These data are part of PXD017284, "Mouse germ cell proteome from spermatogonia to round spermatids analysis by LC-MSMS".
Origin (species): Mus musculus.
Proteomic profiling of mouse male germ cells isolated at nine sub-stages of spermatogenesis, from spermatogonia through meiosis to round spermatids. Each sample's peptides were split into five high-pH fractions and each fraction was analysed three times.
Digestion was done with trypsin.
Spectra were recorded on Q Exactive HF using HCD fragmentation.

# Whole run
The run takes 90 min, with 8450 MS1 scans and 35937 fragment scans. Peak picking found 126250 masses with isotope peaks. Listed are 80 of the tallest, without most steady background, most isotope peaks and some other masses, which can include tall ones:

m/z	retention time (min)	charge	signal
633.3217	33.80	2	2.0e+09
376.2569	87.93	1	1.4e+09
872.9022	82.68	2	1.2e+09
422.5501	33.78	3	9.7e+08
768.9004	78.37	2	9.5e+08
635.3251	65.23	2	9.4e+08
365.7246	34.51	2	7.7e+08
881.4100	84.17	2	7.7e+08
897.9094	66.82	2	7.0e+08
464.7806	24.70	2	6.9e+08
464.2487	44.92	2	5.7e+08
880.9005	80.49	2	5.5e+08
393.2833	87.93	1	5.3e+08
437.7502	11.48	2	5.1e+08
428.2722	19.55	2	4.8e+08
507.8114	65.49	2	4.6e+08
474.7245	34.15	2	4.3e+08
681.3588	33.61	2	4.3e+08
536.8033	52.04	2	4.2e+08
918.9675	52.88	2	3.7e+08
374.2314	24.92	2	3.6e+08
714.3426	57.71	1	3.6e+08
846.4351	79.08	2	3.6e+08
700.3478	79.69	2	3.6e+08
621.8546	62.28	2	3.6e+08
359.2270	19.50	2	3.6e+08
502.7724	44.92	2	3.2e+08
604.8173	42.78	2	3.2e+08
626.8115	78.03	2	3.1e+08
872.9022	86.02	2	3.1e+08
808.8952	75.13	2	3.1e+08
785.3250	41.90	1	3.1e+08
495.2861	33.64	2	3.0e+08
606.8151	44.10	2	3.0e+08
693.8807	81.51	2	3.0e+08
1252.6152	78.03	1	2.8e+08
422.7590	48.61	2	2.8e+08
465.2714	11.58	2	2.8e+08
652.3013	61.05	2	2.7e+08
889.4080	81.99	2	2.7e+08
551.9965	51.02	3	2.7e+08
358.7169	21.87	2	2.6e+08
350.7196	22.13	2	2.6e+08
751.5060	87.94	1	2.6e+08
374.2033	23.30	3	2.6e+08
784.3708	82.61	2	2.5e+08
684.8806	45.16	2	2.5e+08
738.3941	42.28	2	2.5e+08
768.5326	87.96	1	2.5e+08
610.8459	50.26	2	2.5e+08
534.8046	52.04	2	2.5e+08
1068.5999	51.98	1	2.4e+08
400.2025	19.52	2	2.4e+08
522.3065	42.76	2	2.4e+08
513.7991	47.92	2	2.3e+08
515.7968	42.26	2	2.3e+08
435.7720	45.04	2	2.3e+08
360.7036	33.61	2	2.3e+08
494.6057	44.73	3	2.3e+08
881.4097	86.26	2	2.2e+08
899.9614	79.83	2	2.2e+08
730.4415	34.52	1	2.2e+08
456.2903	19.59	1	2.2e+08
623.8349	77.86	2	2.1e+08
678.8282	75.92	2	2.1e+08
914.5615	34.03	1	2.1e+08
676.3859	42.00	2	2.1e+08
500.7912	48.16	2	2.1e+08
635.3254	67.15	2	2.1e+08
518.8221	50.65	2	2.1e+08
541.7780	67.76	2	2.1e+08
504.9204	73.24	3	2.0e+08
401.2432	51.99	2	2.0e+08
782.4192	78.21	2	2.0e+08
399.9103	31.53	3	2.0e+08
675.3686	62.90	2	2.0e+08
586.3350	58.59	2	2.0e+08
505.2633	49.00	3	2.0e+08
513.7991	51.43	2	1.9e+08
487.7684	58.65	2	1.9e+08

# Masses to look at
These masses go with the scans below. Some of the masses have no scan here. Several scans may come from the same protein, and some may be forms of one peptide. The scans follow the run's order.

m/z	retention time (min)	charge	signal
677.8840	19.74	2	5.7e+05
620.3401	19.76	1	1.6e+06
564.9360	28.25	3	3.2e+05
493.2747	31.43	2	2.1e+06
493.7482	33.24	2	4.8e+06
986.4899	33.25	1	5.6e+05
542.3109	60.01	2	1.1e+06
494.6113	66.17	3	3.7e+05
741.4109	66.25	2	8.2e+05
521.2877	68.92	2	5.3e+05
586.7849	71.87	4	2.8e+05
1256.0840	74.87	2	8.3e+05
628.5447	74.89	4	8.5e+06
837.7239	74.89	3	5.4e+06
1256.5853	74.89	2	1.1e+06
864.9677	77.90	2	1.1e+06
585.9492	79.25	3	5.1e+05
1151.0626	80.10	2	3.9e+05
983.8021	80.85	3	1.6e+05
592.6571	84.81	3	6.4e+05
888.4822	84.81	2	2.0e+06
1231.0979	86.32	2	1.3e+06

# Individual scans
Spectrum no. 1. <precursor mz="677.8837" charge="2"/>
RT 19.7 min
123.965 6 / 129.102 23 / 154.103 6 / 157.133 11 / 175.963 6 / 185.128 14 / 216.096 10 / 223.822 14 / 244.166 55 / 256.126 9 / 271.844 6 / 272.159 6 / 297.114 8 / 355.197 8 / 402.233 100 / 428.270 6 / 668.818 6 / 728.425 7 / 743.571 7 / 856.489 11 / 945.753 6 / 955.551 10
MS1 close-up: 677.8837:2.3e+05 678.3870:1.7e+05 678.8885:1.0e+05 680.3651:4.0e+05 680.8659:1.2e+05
Rank 1: LASQVQVQKEPK (confident, 99%)
Fragment ions: y1-H2O at 129.102, a2 at 157.133, b2 at 185.128, y2 at 244.166, b3 at 272.159, y3-H2O at 355.197, y6 at 728.425, y7 at 856.489, y8 at 955.551

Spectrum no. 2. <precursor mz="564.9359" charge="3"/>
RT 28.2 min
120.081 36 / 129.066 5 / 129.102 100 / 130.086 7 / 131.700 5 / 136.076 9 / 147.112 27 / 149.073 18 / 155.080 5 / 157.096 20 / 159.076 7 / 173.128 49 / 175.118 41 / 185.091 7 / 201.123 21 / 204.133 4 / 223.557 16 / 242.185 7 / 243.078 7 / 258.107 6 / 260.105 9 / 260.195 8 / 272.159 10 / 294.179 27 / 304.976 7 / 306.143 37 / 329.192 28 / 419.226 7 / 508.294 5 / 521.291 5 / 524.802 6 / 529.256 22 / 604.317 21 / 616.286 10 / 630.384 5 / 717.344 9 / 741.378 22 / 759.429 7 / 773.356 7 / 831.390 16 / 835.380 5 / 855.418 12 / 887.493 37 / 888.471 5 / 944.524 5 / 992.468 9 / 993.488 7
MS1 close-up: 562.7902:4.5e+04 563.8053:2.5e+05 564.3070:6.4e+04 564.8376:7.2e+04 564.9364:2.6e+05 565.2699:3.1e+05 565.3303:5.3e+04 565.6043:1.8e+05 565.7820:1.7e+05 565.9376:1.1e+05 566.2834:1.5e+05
Rank 1: MQAEQLHNHFQPGR (confident, 99%)
Fragment ions: immonium F at 120.081, y1 at 175.118, b2-NH3 at 243.078, b2 at 260.105, y3 at 329.192, y5 at 604.317, y12^2 at 717.344, y6 at 741.378, y7 at 855.418, y8 at 992.468

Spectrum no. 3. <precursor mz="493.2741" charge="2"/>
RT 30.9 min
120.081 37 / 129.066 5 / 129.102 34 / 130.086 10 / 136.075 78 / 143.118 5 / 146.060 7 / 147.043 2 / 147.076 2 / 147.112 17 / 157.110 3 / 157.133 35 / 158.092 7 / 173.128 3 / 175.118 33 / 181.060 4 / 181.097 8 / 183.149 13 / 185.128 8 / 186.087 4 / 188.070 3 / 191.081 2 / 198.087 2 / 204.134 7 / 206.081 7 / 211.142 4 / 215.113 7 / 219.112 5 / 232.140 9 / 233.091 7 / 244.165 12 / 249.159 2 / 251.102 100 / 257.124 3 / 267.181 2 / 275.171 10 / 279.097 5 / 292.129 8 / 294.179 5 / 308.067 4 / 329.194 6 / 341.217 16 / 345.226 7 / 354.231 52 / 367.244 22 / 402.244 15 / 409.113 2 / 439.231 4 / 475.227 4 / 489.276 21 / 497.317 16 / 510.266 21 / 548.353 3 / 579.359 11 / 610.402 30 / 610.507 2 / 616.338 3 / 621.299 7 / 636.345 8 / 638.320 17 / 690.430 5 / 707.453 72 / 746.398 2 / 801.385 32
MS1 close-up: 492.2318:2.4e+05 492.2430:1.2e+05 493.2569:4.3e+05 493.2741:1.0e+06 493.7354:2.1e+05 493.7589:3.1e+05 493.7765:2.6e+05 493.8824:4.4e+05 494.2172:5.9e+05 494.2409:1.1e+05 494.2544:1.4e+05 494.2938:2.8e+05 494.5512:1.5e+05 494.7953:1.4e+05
Rank 1: DYPLRPPK (confident, 99%)
Fragment ions: y1-H2O at 129.102, y1-NH3 at 130.086, immonium Y at 136.075, y1 at 147.112, internal-PL-CO at 183.149, internal-PL at 211.142, y2 at 244.165, y4^2 at 249.159, a2 at 251.102, b2 at 279.097, y3 at 341.217, y6^2 at 354.231, internal-PLR at 367.244, y4 at 497.317, y5 at 610.402, y6-NH3 at 690.430, y6 at 707.453

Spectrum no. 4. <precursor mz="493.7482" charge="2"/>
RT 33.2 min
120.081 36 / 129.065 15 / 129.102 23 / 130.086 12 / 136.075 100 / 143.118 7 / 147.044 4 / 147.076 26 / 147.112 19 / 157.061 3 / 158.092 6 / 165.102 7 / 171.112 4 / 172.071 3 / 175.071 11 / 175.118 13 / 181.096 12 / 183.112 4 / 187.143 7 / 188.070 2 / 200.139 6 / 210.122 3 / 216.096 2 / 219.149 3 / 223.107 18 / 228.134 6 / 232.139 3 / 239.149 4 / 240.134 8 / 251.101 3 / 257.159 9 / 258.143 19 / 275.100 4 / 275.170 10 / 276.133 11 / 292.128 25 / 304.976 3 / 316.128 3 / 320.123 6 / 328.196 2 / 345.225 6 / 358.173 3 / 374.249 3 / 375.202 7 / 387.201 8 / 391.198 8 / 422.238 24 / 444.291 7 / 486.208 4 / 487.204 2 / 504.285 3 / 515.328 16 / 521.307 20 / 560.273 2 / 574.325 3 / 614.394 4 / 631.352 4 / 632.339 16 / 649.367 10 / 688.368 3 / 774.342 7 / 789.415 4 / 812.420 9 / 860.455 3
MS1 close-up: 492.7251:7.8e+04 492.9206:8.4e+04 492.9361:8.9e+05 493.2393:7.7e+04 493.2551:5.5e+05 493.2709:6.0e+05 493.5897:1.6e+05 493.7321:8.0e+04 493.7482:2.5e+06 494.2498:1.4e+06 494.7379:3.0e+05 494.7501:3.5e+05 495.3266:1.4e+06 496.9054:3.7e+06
Rank 1: SSYQVFQK (confident, 99%)
Fragment ions: immonium F at 120.081, y1-H2O at 129.102, y1-NH3 at 130.086, immonium Y at 136.075, a2 at 147.076, y1 at 147.112, b2-H2O at 157.061, b2 at 175.071, internal-QV-CO at 200.139, internal-SY-CO at 223.107, internal-QV at 228.134, internal-SY at 251.101, y2-H2O at 257.159, y2-NH3 at 258.143, y2 at 275.170, internal-FQ at 276.133, internal-YQ at 292.128, b3-H2O at 320.123, internal-QVF at 375.202, internal-YQV at 391.198, y3 at 422.238, y4-NH3 at 504.285, y4 at 521.307, y5-NH3 at 632.339, y5 at 649.367, y6 at 812.420
Probable co-eluting peptide: TSKDTTASAVAVGLR, charge 3, m/z 492.94; its peaks: y1 at 175.118, y3 at 345.225, y4 at 444.291, y5 at 515.328, y6 at 614.394

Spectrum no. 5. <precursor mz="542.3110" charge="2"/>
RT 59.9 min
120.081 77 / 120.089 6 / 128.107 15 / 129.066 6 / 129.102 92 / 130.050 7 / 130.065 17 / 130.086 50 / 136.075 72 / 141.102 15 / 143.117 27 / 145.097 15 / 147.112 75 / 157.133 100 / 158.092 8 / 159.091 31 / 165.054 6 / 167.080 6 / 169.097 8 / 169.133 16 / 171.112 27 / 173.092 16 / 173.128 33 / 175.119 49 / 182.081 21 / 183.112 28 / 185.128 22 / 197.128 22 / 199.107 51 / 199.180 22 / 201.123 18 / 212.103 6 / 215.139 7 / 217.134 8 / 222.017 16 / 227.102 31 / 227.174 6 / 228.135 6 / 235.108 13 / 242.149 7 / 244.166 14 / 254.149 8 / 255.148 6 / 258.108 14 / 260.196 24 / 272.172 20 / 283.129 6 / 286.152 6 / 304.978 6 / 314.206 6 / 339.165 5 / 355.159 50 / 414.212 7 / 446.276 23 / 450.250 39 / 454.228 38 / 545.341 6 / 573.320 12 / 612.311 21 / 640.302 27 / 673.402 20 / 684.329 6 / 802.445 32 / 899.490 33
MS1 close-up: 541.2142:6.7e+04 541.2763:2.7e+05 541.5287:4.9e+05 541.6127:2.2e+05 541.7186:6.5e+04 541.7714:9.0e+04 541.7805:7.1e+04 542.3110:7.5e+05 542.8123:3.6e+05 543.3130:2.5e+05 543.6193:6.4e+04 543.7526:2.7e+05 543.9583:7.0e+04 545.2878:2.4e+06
Rank 1: ALPEQVWIK (confident, 99%)
Fragment ions: y1-H2O at 129.102, y1-NH3 at 130.086, y1 at 147.112, a2 at 157.133, immonium W at 159.091, b2 at 185.128, y2 at 260.196, internal-PEQ at 355.159, internal-QVW at 414.212, y3 at 446.276, y7^2 at 450.250, internal-PEQV at 454.228, y4 at 545.341, y5 at 673.402, y6 at 802.445, y7 at 899.490

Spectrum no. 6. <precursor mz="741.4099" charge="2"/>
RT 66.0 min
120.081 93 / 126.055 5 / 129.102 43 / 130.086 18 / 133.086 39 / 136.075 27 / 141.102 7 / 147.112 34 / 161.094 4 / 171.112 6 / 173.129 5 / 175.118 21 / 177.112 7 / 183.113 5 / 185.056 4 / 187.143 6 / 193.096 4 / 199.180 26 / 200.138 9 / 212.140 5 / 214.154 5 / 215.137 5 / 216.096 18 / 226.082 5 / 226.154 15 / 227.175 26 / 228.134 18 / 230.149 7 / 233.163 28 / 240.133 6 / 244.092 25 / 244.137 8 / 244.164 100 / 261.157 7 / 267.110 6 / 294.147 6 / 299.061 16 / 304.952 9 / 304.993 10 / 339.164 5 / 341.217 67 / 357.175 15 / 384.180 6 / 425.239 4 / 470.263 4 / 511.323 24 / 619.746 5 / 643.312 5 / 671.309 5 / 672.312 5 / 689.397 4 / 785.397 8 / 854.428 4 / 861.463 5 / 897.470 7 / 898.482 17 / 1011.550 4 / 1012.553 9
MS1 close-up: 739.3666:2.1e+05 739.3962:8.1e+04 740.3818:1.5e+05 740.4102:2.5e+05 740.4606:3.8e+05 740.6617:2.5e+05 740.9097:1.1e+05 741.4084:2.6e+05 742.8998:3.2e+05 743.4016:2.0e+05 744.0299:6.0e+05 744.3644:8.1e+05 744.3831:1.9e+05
Rank 1: ILNELSSDVPGIPK (fairly confident, 90%)
Fragment ions: y1-H2O at 129.102, y1-NH3 at 130.086, y1 at 147.112, a2 at 199.180, y2-H2O at 226.154, b2 at 227.175, y2 at 244.164, internal-LNE-H2O at 339.164, b3 at 341.217, internal-LNE at 357.175, b4 at 470.263, y5 at 511.323, b8-H2O at 854.428

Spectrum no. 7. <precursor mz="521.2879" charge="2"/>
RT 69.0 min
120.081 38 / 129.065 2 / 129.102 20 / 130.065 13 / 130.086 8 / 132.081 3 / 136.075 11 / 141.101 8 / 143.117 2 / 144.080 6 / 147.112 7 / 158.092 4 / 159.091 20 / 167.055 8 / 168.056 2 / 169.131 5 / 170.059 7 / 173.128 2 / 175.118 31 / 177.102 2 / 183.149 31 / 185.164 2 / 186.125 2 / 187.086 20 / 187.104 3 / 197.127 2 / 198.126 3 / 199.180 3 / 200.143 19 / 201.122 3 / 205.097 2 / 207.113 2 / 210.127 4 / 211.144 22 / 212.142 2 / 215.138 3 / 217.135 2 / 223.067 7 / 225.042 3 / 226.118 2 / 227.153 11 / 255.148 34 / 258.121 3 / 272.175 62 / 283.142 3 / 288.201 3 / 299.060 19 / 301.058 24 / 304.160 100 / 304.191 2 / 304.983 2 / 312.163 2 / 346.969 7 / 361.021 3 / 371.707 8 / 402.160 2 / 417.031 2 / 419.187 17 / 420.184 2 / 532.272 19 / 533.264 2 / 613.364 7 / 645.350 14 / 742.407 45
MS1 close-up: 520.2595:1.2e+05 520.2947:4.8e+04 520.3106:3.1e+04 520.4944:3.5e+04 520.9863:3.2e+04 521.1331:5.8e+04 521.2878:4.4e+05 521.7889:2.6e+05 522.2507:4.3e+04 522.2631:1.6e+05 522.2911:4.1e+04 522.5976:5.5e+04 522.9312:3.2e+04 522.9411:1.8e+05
Rank 1: WIPLIN[Deamidated]ER (confident, 99%)
Fragment ions: y1-NH3 at 158.092, immonium W at 159.091, y1 at 175.118, internal-IP-CO at 183.149, internal-IP at 211.144, a2 at 272.175, y2 at 304.160, y6^2 at 371.707, y3-NH3 at 402.160, y3 at 419.187, y4 at 532.272, y5 at 645.350, y6 at 742.407

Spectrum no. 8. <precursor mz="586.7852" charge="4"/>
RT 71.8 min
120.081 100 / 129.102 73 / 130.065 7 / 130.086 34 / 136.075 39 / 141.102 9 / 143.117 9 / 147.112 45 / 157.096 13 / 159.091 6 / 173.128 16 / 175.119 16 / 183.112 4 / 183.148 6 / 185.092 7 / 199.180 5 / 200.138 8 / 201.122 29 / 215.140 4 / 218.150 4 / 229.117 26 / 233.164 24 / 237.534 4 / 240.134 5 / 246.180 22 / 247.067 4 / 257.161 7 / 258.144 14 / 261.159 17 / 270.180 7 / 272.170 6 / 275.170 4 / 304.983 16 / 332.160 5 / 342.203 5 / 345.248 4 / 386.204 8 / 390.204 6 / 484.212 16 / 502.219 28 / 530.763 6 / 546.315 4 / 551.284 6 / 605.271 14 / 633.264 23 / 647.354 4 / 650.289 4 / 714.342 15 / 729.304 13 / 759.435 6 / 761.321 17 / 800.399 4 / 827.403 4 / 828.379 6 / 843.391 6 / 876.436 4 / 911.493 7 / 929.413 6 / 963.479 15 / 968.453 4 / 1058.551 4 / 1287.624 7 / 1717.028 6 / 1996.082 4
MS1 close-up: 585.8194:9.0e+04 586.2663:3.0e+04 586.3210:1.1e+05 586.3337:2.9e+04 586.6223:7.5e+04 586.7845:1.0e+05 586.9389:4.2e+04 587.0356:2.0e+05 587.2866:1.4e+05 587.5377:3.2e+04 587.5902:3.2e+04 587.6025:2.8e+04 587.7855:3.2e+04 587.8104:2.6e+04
Rank 1: RDETMQPAKPSFLEYFEQK (confident, 99%)
Fragment ions: immonium F at 120.081, y1-H2O at 129.102, y1-NH3 at 130.086, immonium Y at 136.075, y1 at 147.112, internal-PS-CO at 157.096, internal-PS at 185.092, internal-AK at 200.138, internal-FL-CO at 233.164, y2-H2O at 257.161, y2-NH3 at 258.144, internal-FL at 261.159, y2 at 275.170, internal-PSF at 332.160, y3-H2O at 386.204, internal-FLE at 390.204, b4-H2O at 484.212, b4 at 502.219, y4 at 551.284, a5 at 605.271, b5 at 633.264, y5 at 714.342, b6 at 761.321, y6 at 843.391, b8 at 929.413, y16-H2O^2 at 963.479, y10 at 1287.624

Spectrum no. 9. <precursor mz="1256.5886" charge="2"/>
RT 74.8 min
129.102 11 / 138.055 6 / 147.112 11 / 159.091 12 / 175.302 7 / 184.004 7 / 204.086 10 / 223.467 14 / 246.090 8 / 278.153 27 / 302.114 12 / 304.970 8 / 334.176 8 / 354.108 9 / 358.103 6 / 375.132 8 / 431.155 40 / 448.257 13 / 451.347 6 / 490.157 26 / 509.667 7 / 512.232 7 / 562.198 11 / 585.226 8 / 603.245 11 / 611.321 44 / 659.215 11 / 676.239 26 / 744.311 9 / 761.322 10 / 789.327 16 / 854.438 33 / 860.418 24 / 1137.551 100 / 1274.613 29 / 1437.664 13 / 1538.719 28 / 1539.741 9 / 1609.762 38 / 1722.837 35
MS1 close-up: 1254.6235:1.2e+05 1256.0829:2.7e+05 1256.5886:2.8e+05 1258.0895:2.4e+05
Rank 1: WDEMNILATYHPADKDYGLMK picked at isotope +1 (confident, 99%)
Fragment ions: y1-H2O at 129.102, y1 at 147.112, immonium W at 159.091, internal-MN at 246.090, y2 at 278.153, b2 at 302.114, internal-YGL at 334.176, internal-EMN at 375.132, b3 at 431.155, y4 at 448.257, internal-DEMN at 490.157, b4 at 562.198, y5 at 611.321, b5-NH3 at 659.215, b5 at 676.239, a6 at 761.322, b6 at 789.327, y7 at 854.438, y10 at 1137.551, y11 at 1274.613, y12 at 1437.664, y13 at 1538.719, y14 at 1609.762, y15 at 1722.837

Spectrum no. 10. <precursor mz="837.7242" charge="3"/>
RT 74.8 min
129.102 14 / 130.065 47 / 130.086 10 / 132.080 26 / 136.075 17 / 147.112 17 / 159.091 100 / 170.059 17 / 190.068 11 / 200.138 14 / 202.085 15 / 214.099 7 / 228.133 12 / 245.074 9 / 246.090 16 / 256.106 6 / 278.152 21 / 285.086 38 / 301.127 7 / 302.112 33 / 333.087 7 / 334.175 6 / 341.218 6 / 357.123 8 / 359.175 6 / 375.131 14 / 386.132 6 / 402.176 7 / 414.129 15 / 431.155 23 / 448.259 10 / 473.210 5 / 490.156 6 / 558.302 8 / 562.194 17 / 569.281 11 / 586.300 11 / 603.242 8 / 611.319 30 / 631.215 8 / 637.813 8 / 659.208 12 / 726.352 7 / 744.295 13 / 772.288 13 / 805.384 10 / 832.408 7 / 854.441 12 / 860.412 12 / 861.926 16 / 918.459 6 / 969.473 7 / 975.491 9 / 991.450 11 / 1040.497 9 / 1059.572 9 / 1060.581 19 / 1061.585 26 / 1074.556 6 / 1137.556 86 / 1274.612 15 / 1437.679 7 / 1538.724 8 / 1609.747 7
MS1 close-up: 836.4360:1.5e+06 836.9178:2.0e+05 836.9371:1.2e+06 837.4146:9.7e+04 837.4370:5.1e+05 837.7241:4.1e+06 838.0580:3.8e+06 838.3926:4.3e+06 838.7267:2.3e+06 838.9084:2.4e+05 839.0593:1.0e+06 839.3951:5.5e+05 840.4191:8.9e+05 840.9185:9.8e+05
Rank 1: WDEMNILATYHPADKDYGLMK (confident, 99%)
Fragment ions: y1-H2O at 129.102, y1-NH3 at 130.086, immonium Y at 136.075, y1 at 147.112, immonium W at 159.091, internal-NI-CO at 200.138, internal-NI at 228.133, internal-DE at 245.074, internal-MN at 246.090, y2 at 278.152, internal-YH at 301.127, b2 at 302.112, internal-YGL at 334.175, internal-NIL at 341.218, internal-EMN-H2O at 357.123, internal-MNI at 359.175, internal-EMN at 375.131, internal-TYH at 402.176, b3 at 431.155, y4 at 448.259, internal-ATYH at 473.210, internal-DEMN at 490.156, b4 at 562.194, y10^2 at 569.281, y5 at 611.319, y11^2 at 637.813, b5-NH3 at 659.208, y6 at 726.352, b6-NH3 at 772.288, y14^2 at 805.384, y7 at 854.441, y15^2 at 861.926, y16^2 at 918.459, y8 at 969.473, y17^2 at 975.491, y9 at 1040.497, y10 at 1137.556, y11 at 1274.612, y12 at 1437.679, y13 at 1538.724, y14 at 1609.747

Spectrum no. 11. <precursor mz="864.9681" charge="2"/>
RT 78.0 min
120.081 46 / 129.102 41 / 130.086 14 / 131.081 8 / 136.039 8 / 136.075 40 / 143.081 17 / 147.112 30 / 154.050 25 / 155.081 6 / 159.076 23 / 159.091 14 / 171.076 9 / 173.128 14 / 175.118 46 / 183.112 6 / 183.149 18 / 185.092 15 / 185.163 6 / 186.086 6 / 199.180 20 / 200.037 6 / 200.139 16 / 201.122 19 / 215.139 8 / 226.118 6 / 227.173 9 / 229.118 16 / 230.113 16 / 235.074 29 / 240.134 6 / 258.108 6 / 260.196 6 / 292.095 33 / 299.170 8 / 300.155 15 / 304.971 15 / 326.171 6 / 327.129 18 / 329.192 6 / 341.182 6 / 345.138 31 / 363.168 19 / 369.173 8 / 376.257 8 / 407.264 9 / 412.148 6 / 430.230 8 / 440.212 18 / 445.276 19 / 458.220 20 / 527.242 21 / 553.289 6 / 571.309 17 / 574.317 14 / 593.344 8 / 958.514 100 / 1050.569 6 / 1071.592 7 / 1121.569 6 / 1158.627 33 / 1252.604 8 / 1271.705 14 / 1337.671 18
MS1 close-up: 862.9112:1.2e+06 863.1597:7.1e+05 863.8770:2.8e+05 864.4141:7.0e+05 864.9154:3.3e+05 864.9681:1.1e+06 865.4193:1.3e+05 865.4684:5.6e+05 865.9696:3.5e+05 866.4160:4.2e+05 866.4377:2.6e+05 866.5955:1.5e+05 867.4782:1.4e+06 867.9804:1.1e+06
Rank 1: SAADLLSLPSTVEGLQK (confident, 98%)
Fragment ions: y1-H2O at 129.102, y1-NH3 at 130.086, a2 at 131.081, y1 at 147.112, b2 at 159.076, b3 at 230.113, internal-AAD at 258.108, internal-GLQ at 299.170, internal-ADL at 300.155, b4-H2O at 327.129, b4 at 345.138, a5 at 430.230, b5-H2O at 440.212, y4 at 445.276, b5 at 458.220, b6-H2O at 553.289, b6 at 571.309, y5 at 574.317, y9 at 958.514, y10 at 1071.592, y11 at 1158.627, y12 at 1271.705

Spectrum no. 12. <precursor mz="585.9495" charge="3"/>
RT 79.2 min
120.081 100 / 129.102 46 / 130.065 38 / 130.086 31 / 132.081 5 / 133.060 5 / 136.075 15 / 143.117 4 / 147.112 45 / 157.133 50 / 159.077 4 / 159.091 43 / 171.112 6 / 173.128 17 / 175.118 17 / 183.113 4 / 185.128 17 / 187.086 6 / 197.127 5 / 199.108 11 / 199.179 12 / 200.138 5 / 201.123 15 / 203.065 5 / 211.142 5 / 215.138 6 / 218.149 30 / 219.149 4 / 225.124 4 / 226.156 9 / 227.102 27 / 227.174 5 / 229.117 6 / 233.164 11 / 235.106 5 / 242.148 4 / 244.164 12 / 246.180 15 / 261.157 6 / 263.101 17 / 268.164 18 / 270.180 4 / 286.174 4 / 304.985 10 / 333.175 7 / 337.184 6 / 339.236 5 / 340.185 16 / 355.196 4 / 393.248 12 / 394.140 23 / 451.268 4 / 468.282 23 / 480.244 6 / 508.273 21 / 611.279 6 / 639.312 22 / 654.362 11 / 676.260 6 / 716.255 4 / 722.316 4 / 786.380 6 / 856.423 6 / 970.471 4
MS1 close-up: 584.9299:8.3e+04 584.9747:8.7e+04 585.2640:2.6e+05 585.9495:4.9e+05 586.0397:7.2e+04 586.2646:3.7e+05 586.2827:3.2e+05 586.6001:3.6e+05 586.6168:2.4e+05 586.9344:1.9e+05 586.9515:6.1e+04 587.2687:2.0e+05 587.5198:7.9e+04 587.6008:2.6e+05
Rank 1: KPELWSDNFMDFVK (confident, 99%)
Fragment ions: immonium F at 120.081, y1-H2O at 129.102, y1-NH3 at 130.086, y1 at 147.112, immonium W at 159.091, y3^2 at 197.127, internal-PE-CO at 199.108, internal-SD at 203.065, b2 at 226.156, internal-PE at 227.102, internal-DF-CO at 235.106, y2 at 246.180, internal-DF at 263.101, b3-H2O at 337.184, internal-PEL at 340.185, b3 at 355.196, y3 at 393.248, internal-FMD at 394.140, b4 at 468.282, y4 at 508.273, y5 at 639.312, b5 at 654.362, y6 at 786.380, b7 at 856.423, b8 at 970.471

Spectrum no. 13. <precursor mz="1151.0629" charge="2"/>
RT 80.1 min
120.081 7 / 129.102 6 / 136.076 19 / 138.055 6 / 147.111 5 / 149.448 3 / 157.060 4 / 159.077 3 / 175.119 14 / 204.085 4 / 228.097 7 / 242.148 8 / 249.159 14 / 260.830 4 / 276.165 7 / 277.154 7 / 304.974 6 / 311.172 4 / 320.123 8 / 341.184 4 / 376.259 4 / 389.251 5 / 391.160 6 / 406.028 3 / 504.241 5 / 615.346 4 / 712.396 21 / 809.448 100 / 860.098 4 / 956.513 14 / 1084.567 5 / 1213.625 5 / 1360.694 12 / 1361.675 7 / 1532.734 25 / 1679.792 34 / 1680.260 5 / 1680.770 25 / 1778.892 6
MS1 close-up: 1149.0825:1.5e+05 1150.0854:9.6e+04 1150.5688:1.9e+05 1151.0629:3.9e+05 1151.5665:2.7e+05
Rank 1: LYSSAVFGDFEQFPPPEITR picked at isotope +1 (confident, 99%)
Fragment ions: immonium F at 120.081, immonium Y at 136.076, internal-SA at 159.077, y1 at 175.119, a2 at 249.159, y2 at 276.165, b2 at 277.154, internal-FGD at 320.123, y3 at 389.251, b5-H2O at 504.241, y5 at 615.346, y6 at 712.396, y7 at 809.448, y8 at 956.513, y9 at 1084.567, y10 at 1213.625, y11 at 1360.694, y13 at 1532.734, y14 at 1679.792, y15 at 1778.892

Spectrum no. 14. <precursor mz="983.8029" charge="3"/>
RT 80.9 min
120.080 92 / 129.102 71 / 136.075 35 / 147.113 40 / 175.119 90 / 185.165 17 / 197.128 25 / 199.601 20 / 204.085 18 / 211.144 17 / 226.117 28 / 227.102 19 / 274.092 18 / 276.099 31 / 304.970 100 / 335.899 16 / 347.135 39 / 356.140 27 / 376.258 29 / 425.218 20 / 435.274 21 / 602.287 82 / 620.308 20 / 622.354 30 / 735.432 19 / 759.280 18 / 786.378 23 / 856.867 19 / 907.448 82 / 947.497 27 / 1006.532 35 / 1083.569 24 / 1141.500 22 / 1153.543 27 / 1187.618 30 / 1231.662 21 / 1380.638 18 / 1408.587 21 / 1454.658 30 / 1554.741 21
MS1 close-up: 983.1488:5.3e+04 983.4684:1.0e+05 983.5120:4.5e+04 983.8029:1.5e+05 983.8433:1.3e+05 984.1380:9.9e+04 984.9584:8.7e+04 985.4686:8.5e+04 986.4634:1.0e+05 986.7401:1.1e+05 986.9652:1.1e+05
Rank 1: HSTIYPSPEELEAVQNM[Oxidation]VSTVEC[Carbamidomethyl]ALK picked at isotope +1 (fairly confident, 90%)
Fragment ions: y1-H2O at 129.102, immonium Y at 136.075, y1 at 147.113, internal-PEE at 356.140, b5 at 602.287, y5 at 620.308, b7 at 786.378, y8 at 907.448, y9 at 1006.532, b10 at 1141.500, y10 at 1153.543, b13 at 1454.658

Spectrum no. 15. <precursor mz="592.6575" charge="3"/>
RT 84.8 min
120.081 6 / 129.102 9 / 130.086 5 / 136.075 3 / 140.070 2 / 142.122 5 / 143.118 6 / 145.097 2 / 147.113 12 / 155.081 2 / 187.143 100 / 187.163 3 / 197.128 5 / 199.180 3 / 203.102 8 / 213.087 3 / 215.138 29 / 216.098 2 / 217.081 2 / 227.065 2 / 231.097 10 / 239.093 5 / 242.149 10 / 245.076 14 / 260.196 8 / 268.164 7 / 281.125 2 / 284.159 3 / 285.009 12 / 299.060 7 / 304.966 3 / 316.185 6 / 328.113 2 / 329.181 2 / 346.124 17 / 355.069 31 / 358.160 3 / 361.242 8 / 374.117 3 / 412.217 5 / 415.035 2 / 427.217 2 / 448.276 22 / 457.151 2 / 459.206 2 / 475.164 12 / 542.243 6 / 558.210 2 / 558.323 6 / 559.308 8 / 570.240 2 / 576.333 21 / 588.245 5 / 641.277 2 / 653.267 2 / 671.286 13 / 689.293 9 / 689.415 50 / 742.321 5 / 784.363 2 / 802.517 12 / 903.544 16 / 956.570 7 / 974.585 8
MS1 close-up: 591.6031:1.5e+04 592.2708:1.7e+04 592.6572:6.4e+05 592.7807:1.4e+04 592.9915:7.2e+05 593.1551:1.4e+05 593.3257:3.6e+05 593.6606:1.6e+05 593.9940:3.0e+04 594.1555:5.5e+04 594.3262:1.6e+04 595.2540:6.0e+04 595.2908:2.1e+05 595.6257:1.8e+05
Rank 1: TLTEDEIATILQSTLK (confident, 99%)
Fragment ions: y1-H2O at 129.102, y1-NH3 at 130.086, y1 at 147.113, a2 at 187.143, b2-H2O at 197.128, internal-TE-CO at 203.102, internal-TE-H2O at 213.087, b2 at 215.138, internal-QS at 216.098, internal-ED-CO at 217.081, internal-ED-H2O at 227.065, internal-TE at 231.097, internal-LQ at 242.149, internal-ED at 245.076, y2 at 260.196, b3 at 316.185, internal-TED-H2O at 328.113, internal-LQS at 329.181, internal-TED at 346.124, internal-DEI at 358.160, y3 at 361.242, internal-EDE at 374.117, b4-H2O at 427.217, y4 at 448.276, internal-LTED at 459.206, internal-TEDE at 475.164, b5-H2O at 542.243, y5-H2O at 558.323, y5-NH3 at 559.308, y5 at 576.333, b6-H2O at 671.286, b6 at 689.293, y6 at 689.415, b7-H2O at 784.363, y8 at 903.544, y9-H2O at 956.570, y9 at 974.585

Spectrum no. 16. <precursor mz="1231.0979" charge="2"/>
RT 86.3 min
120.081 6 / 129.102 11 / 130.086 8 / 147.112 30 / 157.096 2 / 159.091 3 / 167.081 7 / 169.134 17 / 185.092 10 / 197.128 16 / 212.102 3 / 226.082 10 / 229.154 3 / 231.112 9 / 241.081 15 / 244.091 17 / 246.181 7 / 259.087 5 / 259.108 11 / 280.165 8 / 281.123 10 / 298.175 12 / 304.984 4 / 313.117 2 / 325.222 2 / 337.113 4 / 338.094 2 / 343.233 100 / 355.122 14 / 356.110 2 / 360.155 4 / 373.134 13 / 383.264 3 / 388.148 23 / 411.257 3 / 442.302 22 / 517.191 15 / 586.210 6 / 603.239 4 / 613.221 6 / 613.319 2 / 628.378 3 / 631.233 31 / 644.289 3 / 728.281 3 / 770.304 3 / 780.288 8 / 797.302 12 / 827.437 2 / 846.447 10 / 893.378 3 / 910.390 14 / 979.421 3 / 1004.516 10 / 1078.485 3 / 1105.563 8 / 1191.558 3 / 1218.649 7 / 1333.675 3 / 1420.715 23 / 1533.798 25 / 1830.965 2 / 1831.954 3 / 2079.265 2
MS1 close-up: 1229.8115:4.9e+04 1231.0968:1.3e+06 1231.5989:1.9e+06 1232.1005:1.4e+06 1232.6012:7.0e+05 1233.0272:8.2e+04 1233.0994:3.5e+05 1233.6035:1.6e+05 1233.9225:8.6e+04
Rank 1: [Gln->pyro-Glu]-QFEENPSIISDLTGTSMWVPVK (confident, 99%)
Fragment ions: immonium F at 120.081, y1-H2O at 129.102, y1-NH3 at 130.086, y1 at 147.112, internal-PS-CO at 157.096, immonium W at 159.091, internal-PS-H2O at 167.081, internal-VP-CO at 169.134, internal-PS at 185.092, internal-VP at 197.128, internal-NP at 212.102, internal-EN-H2O at 226.082, y2-NH3 at 229.154, a2 at 231.112, internal-EN at 244.091, y2 at 246.181, b2 at 259.108, internal-PSI-H2O at 280.165, internal-PSI at 298.175, y3-H2O at 325.222, y3 at 343.233, internal-EEN-H2O at 355.122, a3 at 360.155, internal-EEN at 373.134, b3 at 388.148, internal-PSII at 411.257, y4 at 442.302, b4 at 517.191, a5 at 603.239, b5-H2O at 613.221, internal-PSIISD at 613.319, y5 at 628.378, b5 at 631.233, b6 at 728.281, b7-H2O at 797.302, y7 at 846.447, b8-H2O at 910.390, y9 at 1004.516, y10 at 1105.563, y11 at 1218.649, y12 at 1333.675, y13 at 1420.715, y14 at 1533.798, y17 at 1830.965, y17 isotope at 1831.954

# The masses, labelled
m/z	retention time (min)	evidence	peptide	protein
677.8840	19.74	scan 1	LASQVQVQKEPK	Exosc10
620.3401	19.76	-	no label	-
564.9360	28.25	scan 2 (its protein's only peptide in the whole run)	MQAEQLHNHFQPGR	Tafazzin (rests on one peptide)
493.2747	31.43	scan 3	DYPLRPPK	Ube2g1
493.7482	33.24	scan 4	SSYQVFQK	Med27
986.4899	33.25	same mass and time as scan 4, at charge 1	SSYQVFQK	Med27
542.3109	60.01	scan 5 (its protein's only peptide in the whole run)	ALPEQVWIK	Tcfl5 (rests on one peptide)
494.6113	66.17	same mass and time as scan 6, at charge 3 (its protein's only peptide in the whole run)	ILNELSSDVPGIPK	Crem (rests on one peptide)
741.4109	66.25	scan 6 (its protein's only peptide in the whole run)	ILNELSSDVPGIPK	Crem (rests on one peptide)
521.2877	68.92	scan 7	WIPLIN[Deamidated]ER	Rhot1
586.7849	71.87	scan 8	RDETMQPAKPSFLEYFEQK	Stk4
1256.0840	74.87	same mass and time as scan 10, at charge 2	WDEMNILATYHPADKDYGLMK	Ppp1r2
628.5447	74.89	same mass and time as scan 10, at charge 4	WDEMNILATYHPADKDYGLMK	Ppp1r2
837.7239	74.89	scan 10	WDEMNILATYHPADKDYGLMK	Ppp1r2
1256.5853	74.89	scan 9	WDEMNILATYHPADKDYGLMK picked at isotope +1	Ppp1r2
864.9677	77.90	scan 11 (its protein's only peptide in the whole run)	SAADLLSLPSTVEGLQK	Efcab14 (rests on one peptide)
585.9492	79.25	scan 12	KPELWSDNFMDFVK	Stk4
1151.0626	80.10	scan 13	LYSSAVFGDFEQFPPPEITR picked at isotope +1	Dhx37
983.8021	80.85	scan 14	HSTIYPSPEELEAVQNM[Oxidation]VSTVEC[Carbamidomethyl]ALK picked at isotope +1	Strbp
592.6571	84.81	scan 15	TLTEDEIATILQSTLK	Stk4
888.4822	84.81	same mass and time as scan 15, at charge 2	TLTEDEIATILQSTLK	Stk4
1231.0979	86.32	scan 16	[Gln->pyro-Glu]-QFEENPSIISDLTGTSMWVPVK	Pgap1

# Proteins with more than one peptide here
- Scans 8, 12 and 15: 3 peptides of Serine/threonine-protein kinase 4 (Stk4, Q9JI11). These scans cover residues 120-135, 246-259 and 384-402 of its 487 residues.